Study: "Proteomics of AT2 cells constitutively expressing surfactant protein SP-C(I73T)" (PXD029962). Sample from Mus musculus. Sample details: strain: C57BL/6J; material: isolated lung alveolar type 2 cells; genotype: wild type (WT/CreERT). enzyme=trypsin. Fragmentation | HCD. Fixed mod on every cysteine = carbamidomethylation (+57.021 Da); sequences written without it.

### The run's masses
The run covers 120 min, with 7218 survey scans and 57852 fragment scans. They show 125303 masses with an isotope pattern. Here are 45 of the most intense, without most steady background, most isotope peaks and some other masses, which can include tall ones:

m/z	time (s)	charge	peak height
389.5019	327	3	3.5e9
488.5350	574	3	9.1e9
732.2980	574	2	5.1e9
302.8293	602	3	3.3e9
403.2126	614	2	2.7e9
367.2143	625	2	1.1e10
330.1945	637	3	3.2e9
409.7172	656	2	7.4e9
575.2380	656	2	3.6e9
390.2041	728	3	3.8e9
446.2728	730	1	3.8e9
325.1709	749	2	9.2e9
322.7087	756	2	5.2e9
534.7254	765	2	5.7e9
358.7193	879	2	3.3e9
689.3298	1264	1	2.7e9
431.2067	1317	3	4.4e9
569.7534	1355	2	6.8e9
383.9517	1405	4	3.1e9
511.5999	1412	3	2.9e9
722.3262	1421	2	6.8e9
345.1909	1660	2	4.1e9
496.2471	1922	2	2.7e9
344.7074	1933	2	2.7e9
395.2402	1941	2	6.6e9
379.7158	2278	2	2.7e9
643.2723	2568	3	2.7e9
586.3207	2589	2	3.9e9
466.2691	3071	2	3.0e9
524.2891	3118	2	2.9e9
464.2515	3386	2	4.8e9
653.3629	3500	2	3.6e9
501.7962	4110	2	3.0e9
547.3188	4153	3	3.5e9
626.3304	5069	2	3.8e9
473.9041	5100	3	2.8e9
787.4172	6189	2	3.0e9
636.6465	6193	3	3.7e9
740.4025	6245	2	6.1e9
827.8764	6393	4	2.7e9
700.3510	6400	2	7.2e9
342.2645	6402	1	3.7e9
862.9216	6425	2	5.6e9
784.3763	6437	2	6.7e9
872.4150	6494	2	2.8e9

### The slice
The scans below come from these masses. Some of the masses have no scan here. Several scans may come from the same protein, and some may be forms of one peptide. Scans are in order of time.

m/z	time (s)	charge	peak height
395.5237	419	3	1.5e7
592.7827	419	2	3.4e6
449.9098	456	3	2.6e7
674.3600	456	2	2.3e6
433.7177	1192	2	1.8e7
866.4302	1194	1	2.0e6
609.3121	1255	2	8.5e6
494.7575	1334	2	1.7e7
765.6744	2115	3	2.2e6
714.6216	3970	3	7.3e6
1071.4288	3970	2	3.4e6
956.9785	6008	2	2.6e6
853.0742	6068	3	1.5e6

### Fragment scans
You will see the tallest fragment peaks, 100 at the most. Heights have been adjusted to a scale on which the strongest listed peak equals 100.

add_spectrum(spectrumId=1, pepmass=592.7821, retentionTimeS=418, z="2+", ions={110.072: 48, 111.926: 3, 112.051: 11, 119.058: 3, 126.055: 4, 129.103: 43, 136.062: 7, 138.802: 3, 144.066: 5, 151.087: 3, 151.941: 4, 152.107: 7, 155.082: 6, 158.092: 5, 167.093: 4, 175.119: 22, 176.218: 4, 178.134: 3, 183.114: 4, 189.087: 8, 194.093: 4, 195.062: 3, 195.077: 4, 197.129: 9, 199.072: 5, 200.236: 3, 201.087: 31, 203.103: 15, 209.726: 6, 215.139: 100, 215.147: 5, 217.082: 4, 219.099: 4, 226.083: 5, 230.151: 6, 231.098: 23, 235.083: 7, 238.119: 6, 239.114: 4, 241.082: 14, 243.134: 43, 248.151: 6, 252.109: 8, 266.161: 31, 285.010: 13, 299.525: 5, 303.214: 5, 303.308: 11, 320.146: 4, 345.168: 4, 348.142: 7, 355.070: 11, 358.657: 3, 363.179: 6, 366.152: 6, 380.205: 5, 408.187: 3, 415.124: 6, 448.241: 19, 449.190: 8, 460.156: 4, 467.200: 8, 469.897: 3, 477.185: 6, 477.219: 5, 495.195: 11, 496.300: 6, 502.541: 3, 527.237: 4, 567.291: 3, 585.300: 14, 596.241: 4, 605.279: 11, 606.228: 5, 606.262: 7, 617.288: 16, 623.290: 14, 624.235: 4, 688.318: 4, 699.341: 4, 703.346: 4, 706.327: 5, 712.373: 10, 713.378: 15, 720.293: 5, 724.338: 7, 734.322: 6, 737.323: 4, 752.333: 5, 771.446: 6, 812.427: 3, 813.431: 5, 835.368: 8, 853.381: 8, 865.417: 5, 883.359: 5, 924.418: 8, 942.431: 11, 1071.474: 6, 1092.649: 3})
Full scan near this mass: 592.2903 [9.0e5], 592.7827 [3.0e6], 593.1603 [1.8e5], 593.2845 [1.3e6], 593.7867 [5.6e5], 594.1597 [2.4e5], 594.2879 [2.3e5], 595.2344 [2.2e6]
Likeliest peptide: LEENNHKTEA
Posterior probability: 99%
Alternatives: none
Source protein: CD166 antigen (Alcam, Q61490)
Marked peaks: 219.10 y2, 320.15 y3, 448.24 y4, 585.30 y5, 699.34 y6, 942.43 y8, 1071.47 y9, 243.13 b2, 737.32 b6, 865.42 b7, 201.09 y2-H2O, 567.29 y5-H2O, 924.42 y8-H2O, 527.24 y9-H2O^2+, 720.29 b6-NH3, 215.14 a2, 366.15 int NNH, 380.21 int NHK, 495.20 int ENNH, 110.07 immonium H

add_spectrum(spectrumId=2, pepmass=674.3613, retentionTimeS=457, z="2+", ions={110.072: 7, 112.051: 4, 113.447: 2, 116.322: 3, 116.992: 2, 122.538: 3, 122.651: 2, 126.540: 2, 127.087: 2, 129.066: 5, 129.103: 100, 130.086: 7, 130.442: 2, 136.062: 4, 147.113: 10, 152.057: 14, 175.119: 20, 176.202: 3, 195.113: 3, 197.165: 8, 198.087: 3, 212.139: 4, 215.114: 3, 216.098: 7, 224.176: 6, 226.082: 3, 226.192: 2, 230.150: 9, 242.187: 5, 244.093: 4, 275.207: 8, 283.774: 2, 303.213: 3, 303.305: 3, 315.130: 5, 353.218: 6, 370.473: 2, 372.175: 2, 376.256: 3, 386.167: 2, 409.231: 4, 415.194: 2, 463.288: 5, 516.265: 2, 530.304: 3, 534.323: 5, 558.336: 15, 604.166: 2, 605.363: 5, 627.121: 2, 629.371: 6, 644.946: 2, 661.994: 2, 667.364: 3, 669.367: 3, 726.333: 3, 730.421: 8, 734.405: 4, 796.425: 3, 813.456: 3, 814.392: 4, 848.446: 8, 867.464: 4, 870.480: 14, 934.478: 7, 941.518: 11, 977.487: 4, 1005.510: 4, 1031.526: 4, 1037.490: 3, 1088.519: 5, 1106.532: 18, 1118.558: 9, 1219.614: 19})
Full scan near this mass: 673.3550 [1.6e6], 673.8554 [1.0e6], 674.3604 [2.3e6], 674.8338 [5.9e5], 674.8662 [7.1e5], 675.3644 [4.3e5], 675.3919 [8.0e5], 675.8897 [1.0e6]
Likeliest peptide: KLEENEAASTKK
Posterior probability: 99%
Alternatives: none
Source protein: SUMO-activating enzyme subunit 2 (Uba2, Q9Z1F9)
Marked peaks: 147.11 y1, 275.21 y2, 376.26 y3, 463.29 y4, 534.32 y5, 605.36 y6, 734.41 y7, 848.45 y8, 977.49 y9, 1106.53 y10, 1219.61 y11, 242.19 b2, 814.39 b7, 129.10 y1-H2O, 130.09 y1-NH3, 1088.52 y10-H2O, 224.18 b2-H2O, 353.22 b3-H2O, 726.33 b6-NH3, 315.13 int NEA, 372.18 int LEE, 386.17 int NEAA

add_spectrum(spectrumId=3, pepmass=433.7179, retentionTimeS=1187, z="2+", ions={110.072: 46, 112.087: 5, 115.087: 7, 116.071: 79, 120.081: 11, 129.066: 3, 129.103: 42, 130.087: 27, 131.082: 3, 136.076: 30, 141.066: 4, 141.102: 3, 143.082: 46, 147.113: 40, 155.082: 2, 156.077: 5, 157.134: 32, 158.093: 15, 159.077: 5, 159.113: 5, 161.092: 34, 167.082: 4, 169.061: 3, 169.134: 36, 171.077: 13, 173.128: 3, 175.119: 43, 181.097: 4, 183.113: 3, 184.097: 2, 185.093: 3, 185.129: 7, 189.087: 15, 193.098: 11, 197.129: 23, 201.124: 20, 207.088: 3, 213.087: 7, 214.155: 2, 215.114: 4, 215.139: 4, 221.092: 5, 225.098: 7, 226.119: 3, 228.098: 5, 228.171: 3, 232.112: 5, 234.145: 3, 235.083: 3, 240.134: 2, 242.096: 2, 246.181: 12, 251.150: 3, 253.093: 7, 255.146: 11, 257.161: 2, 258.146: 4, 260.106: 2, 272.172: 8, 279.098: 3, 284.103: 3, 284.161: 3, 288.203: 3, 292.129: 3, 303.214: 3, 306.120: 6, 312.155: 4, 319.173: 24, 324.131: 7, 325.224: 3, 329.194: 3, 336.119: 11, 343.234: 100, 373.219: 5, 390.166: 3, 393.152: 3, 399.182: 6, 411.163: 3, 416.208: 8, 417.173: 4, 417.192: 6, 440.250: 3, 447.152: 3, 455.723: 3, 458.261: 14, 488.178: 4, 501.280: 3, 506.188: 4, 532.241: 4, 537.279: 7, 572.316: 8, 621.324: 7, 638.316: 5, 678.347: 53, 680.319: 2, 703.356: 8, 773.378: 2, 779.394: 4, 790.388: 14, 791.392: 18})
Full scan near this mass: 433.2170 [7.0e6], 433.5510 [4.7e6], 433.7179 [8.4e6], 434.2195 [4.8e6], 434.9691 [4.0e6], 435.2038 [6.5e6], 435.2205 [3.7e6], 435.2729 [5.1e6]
Likeliest peptide: STGYDPVK
Posterior probability: 99%
Alternatives: none
Source protein: SUMO-activating enzyme subunit 2 (Uba2, Q9Z1F9)
Marked peaks: 147.11 y1, 246.18 y2, 343.23 y3, 458.26 y4, 621.32 y5, 678.35 y6, 779.39 y7, 189.09 b2, 129.10 y1-H2O, 130.09 y1-NH3, 228.17 y2-H2O, 325.22 y3-H2O, 440.25 y4-H2O, 171.08 b2-H2O, 228.10 b3-H2O, 506.19 b5-H2O, 161.09 a2, 312.16 int DPV, 336.12 int GYD, 136.08 immonium Y
Probably co-isolated: ALADHSMAQTPR (3+, m/z 433.22): 175.12 y1, 185.13 b2, 272.17 y2, 373.22 y3, 501.28 y4, 572.32 y5, 703.36 y6, 790.39 y7

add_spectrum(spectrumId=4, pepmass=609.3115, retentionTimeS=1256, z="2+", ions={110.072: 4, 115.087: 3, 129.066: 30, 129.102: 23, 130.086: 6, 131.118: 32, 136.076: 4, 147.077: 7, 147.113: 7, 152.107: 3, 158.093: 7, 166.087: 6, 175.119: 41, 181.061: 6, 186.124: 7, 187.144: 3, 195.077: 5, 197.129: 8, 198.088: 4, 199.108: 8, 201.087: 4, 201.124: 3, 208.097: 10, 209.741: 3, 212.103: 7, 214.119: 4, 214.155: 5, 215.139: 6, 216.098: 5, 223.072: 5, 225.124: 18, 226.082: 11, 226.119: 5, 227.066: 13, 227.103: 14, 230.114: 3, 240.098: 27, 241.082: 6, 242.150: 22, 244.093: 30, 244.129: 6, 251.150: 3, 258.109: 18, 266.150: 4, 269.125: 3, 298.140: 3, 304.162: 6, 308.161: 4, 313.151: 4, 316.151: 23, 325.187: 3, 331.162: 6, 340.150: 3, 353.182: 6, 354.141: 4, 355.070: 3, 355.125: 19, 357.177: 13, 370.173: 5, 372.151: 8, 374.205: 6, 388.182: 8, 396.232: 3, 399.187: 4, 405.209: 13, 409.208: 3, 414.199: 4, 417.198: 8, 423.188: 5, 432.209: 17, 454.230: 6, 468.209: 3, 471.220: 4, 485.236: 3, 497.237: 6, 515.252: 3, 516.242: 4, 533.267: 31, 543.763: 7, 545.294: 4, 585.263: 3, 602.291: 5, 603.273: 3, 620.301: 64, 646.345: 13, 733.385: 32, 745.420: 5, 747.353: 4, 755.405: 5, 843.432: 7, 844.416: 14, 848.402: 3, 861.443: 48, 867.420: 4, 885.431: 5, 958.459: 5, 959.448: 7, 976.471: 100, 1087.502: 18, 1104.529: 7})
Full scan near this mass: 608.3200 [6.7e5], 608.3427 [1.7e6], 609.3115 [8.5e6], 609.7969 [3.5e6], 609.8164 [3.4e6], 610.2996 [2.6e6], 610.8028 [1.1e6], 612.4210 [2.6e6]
Likeliest peptide: IQDQLSQTER
Posterior probability: 99%
Alternatives: none
Source protein: Zinc transporter ZIP4 (Slc39a4, Q78IQ7)
Marked peaks: 175.12 y1, 304.16 y2, 405.21 y3, 533.27 y4, 620.30 y5, 733.39 y6, 861.44 y7, 976.47 y8, 1104.53 y9, 242.15 b2, 357.18 b3, 485.24 b4, 158.09 y1-NH3, 388.18 y3-NH3, 515.25 y4-H2O, 516.24 y4-NH3, 602.29 y5-H2O, 603.27 y5-NH3, 843.43 y7-H2O, 844.42 y7-NH3, 958.46 y8-H2O, 959.45 y8-NH3, 1087.50 y9-NH3, 543.76 y9-H2O^2+, 225.12 b2-NH3, 340.15 b3-NH3, 468.21 b4-NH3, 214.16 a2, 198.09 int SQ-H2O, 201.12 int LS, 212.10 int QT-H2O, 216.10 int SQ, 230.11 int QT, 244.09 int QD, 372.15 int QDQ

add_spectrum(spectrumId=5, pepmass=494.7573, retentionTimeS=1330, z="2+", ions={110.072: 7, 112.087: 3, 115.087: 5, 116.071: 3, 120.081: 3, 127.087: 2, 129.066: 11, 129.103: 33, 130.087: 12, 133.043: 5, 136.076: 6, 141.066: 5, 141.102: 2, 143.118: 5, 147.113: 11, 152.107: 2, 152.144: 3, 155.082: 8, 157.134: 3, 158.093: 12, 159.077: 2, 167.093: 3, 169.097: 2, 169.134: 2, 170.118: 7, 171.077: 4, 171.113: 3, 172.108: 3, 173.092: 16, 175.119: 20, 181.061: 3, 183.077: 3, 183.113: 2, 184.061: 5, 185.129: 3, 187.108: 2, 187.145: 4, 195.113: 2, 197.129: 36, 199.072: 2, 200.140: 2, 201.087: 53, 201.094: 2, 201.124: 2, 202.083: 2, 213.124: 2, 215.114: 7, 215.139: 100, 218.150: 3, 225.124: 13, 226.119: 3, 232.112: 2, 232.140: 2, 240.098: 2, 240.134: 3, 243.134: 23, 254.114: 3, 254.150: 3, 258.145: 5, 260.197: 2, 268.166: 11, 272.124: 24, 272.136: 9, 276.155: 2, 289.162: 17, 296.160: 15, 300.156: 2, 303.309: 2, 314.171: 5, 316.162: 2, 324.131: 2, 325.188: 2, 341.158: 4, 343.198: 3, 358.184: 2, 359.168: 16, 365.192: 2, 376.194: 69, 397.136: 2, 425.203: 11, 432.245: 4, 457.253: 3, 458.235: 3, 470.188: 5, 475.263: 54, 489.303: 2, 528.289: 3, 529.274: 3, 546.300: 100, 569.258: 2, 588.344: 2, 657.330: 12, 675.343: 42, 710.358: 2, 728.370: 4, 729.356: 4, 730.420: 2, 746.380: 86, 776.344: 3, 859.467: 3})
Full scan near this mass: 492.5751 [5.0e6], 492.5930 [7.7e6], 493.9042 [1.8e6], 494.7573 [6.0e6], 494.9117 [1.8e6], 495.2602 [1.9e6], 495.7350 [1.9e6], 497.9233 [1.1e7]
Likeliest peptide: ELAEAVSGGR
Posterior probability: 99%
Alternatives: none
Source protein: SUMO-activating enzyme subunit 2 (Uba2, Q9Z1F9)
Marked peaks: 175.12 y1, 232.14 y2, 289.16 y3, 376.19 y4, 475.26 y5, 546.30 y6, 675.34 y7, 746.38 y8, 859.47 y9, 243.13 b2, 314.17 b3, 158.09 y1-NH3, 215.11 y2-NH3, 272.14 y3-NH3, 358.18 y4-H2O, 359.17 y4-NH3, 457.25 y5-H2O, 458.24 y5-NH3, 528.29 y6-H2O, 529.27 y6-NH3, 657.33 y7-H2O, 728.37 y8-H2O, 729.36 y8-NH3, 225.12 b2-H2O, 296.16 b3-H2O, 425.20 b4-H2O, 215.14 a2, 143.12 int AV-CO, 157.13 int LA-CO, 169.10 int VS-H2O, 171.11 int AV, 173.09 int AE-CO, 183.08 int AE-H2O, 185.13 int LA, 187.11 int VS, 201.09 int AE, 202.08 int SGG, 240.13 int AVS-H2O, 254.11 int AEA-H2O, 258.15 int AVS, 272.12 int AEA, 300.16 int EAV, 112.09 immonium R-NH3

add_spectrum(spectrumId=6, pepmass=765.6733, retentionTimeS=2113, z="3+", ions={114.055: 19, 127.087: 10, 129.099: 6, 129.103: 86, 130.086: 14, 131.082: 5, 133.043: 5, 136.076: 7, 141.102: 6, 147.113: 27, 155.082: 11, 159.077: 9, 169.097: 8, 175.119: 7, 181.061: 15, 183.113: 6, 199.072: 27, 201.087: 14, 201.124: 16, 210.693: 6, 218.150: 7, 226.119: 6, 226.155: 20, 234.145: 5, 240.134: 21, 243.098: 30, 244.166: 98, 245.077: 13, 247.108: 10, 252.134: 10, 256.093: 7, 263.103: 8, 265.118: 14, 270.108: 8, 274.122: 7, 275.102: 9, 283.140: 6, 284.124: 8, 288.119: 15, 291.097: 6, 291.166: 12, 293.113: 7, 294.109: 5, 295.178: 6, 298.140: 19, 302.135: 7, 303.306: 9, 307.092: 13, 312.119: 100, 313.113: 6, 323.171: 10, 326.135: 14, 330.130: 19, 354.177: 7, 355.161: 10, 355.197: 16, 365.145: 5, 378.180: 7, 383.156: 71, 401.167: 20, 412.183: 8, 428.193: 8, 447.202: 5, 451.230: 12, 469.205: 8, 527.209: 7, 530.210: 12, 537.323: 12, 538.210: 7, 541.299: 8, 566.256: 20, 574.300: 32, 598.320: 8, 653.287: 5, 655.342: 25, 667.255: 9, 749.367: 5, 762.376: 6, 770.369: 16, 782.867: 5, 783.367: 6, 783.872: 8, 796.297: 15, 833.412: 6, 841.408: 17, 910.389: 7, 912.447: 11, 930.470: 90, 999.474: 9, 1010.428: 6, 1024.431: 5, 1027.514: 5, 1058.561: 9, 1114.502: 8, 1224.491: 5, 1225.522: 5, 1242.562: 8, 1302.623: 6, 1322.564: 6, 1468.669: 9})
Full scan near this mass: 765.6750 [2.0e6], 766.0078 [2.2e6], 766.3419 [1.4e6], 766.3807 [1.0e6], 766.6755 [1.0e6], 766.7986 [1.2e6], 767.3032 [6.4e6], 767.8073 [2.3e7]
Likeliest peptide: (+42.01)-AESAESGGPPGAQDSAADGGPAEPK
Posterior probability: 99%
Alternatives: none
Source protein: Ubiquilin-1 (Ubqln1, Q8R317)
Marked peaks: 147.11 y1, 244.17 y2, 541.30 y5, 598.32 y6, 655.34 y7, 770.37 y8, 841.41 y9, 912.45 y10, 999.47 y11, 1114.50 y12, 1242.56 y13, 782.87 y17^2+, 114.06 b1, 243.10 b2, 330.13 b3, 401.17 b4, 530.21 b5, 129.10 y1-H2O, 130.09 y1-NH3, 226.16 y2-H2O, 355.20 y3-H2O, 312.12 b3-H2O, 383.16 b4-H2O, 302.14 a3, 226.12 int PGA, 252.13 int GPP, 270.11 int ESA-H2O, 283.14 int GGPA, 288.12 int ESA, 298.14 int PAE, 323.17 int PPGA, 354.18 int PGAQ, 355.16 int GPAE, 451.23 int PPGAQ, 469.21 int PGAQD, 566.26 int PPGAQD, 783.37 y17^2+ iso1, 783.87 y17^2+ iso2

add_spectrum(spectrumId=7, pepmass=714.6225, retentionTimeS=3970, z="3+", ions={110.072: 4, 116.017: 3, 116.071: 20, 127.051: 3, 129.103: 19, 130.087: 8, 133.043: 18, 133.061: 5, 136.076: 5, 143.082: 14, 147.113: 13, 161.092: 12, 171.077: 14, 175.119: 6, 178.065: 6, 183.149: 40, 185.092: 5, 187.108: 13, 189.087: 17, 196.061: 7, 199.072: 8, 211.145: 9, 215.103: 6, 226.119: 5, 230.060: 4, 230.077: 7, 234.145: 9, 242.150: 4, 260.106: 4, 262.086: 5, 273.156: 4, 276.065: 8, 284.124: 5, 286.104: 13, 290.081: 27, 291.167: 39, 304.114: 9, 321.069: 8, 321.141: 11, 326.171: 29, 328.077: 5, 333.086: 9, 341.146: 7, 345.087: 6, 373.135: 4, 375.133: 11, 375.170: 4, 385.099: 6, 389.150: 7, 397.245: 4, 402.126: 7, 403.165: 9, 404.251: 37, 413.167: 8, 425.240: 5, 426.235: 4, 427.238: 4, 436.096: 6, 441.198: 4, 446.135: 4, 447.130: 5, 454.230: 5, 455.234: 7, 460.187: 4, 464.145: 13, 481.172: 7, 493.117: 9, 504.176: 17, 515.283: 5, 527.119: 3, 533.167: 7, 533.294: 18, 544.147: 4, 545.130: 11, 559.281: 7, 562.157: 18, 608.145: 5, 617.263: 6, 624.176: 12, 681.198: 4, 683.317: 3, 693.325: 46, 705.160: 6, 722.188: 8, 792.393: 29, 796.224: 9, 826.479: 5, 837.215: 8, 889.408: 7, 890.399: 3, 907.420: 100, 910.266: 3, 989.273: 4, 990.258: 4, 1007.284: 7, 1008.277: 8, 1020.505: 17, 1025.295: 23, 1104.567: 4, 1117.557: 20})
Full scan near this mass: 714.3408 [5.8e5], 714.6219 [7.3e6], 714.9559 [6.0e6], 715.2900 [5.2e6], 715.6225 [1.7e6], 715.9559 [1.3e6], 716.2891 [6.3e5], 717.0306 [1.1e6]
Likeliest peptide: STDCCGDNDPIDVCEIGSK
Posterior probability: 99%
Alternatives: none
Source protein: Inorganic pyrophosphatase 2, mitochondrial (Ppa2, Q91VM9)
Marked peaks: 147.11 y1, 234.15 y2, 291.17 y3, 404.25 y4, 533.29 y5, 693.33 y6, 792.39 y7, 907.42 y8, 1020.51 y9, 1117.56 y10, 559.28 y10^2+, 189.09 b2, 304.11 b3, 464.15 b4, 624.18 b5, 681.20 b6, 796.22 b7, 910.27 b8, 1025.30 b9, 129.10 y1-H2O, 130.09 y1-NH3, 273.16 y3-H2O, 515.28 y5-H2O, 889.41 y8-H2O, 890.40 y8-NH3, 171.08 b2-H2O, 286.10 b3-H2O, 446.14 b4-H2O, 1007.28 b9-H2O, 1008.28 b9-NH3, 161.09 a2, 183.15 int PI-CO, 187.11 int DV-CO, 211.15 int PI, 215.10 int DV, 230.08 int DN, 260.11 int VC, 262.09 int CE-CO, 276.07 int DC, 290.08 int CE, 321.07 int CC, 326.17 int DPI, 333.09 int CGD, 375.13 int DVC, 389.15 int VCE, 402.13 int GDND, 403.17 int CEI, 425.24 int PIDV, 436.10 int DCC, 441.20 int DPID, 447.13 int CGDN, 460.19 int CEIG, 493.12 int DCCG, 504.18 int DVCE, 133.04 immonium C(cam)

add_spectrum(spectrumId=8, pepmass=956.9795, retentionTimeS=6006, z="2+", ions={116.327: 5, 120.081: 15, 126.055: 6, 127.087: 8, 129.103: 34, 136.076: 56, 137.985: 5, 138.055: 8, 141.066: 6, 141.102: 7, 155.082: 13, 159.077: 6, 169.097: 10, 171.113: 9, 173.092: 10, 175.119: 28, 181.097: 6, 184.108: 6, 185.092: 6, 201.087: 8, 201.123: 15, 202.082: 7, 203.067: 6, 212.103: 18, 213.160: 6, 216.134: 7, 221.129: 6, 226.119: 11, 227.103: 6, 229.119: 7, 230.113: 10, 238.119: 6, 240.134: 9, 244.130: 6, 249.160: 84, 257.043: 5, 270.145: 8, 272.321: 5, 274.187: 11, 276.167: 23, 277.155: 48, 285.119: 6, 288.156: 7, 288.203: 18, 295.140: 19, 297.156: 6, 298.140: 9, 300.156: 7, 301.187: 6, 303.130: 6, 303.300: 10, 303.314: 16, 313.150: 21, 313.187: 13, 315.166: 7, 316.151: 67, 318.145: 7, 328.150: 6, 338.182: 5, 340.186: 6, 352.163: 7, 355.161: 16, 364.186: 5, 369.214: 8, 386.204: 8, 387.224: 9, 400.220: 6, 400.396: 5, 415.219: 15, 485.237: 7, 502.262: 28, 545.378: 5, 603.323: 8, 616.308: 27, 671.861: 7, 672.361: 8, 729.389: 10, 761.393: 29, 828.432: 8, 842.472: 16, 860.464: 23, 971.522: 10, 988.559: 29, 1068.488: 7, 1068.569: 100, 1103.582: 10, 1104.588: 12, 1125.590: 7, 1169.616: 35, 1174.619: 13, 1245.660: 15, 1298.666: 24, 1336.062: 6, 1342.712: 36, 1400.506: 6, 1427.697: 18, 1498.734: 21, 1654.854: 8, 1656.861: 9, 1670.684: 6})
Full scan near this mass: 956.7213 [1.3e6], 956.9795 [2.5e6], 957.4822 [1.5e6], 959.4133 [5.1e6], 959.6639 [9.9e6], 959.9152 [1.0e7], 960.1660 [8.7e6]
Likeliest peptide: SDLVAEETPELLNPETR
Posterior probability: 99%
Alternatives: none
Source protein: Zinc transporter ZIP4 (Slc39a4, Q78IQ7)
Marked peaks: 175.12 y1, 276.17 y2, 502.26 y4, 616.31 y5, 729.39 y6, 842.47 y7, 971.52 y8, 1068.57 y9, 1169.62 y10, 1298.67 y11, 1427.70 y12, 1498.73 y13, 203.07 b2, 316.15 b3, 415.22 b4, 485.24 y4-NH3, 298.14 b3-H2O, 288.16 a3, 387.22 a4, 300.16 int VAE, 328.15 int ETP, 340.19 int PEL

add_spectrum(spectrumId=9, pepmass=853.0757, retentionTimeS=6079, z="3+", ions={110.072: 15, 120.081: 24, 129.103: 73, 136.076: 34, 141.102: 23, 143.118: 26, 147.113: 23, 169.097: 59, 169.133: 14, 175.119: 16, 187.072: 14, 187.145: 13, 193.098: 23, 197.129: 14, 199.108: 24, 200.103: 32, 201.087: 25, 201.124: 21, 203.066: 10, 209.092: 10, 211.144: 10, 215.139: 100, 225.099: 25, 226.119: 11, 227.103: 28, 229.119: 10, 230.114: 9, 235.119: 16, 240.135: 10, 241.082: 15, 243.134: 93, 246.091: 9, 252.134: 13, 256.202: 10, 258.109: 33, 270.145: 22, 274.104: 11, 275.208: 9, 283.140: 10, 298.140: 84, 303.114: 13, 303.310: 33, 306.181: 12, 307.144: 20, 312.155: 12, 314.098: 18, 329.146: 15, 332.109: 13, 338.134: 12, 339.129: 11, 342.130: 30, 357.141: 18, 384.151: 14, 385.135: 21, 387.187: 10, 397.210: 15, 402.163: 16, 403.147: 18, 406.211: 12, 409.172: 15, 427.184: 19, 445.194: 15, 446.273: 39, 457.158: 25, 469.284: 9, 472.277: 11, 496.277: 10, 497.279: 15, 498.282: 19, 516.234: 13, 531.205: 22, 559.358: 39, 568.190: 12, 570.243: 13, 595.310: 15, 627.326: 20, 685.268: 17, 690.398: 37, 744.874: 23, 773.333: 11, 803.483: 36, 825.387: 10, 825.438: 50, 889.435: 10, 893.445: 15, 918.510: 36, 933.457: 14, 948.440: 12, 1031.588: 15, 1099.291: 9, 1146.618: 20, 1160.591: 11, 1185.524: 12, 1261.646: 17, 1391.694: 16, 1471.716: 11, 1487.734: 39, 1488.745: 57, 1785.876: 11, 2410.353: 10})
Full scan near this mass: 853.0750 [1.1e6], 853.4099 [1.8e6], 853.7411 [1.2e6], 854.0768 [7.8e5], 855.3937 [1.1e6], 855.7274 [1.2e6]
Likeliest peptide: IESDAQEPAEPEDDLDIMLGNKK
Posterior probability: 99%
Alternatives: none
Source protein: Eukaryotic translation initiation factor 2 subunit 2 (Eif2s2, Q99L45)
Marked peaks: 147.11 y1, 275.21 y2, 446.27 y4, 559.36 y5, 690.40 y6, 803.48 y7, 918.51 y8, 1031.59 y9, 1146.62 y10, 1261.65 y11, 1487.73 y13, 243.13 b2, 445.19 b4, 516.23 b5, 773.33 b7, 129.10 y1-H2O, 312.16 b3-H2O, 427.18 b4-H2O, 215.14 a2, 274.10 int SDA, 298.14 int EPA, 314.10 int ESD-H2O, 329.15 int AQE, 332.11 int ESD, 342.13 int PED, 402.16 int SDAQ, 403.15 int ESDA, 457.16 int PEDD, 570.24 int PEDDL, 685.27 int PEDDLD, 1488.75 y13 iso1

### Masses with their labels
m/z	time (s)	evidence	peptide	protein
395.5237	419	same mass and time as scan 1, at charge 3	LEENNHKTEA	Alcam
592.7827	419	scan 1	LEENNHKTEA	Alcam
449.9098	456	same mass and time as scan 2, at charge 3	KLEENEAASTKK	Uba2
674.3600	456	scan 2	KLEENEAASTKK	Uba2
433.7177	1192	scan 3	STGYDPVK	Uba2
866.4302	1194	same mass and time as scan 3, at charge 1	STGYDPVK	Uba2
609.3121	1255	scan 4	IQDQLSQTER	Slc39a4
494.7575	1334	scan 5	ELAEAVSGGR	Uba2
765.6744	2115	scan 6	(+42.01)-AESAESGGPPGAQDSAADGGPAEPK	Ubqln1
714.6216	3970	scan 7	STDCCGDNDPIDVCEIGSK	Ppa2
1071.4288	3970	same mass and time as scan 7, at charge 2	STDCCGDNDPIDVCEIGSK	Ppa2
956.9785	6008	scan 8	SDLVAEETPELLNPETR	Slc39a4
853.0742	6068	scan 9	IESDAQEPAEPEDDLDIMLGNKK	Eif2s2

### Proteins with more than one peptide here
- Scans 2, 3 and 5: 3 peptides of SUMO-activating enzyme subunit 2 (Uba2, Q9Z1F9). These scans cover residues 10-19, 246-253 and 611-622 of its 638 residues.
- Scans 4 and 8: 2 peptides of Zinc transporter ZIP4 (Slc39a4, Q78IQ7). These scans cover residues 327-336 and 484-500 of its 660 residues.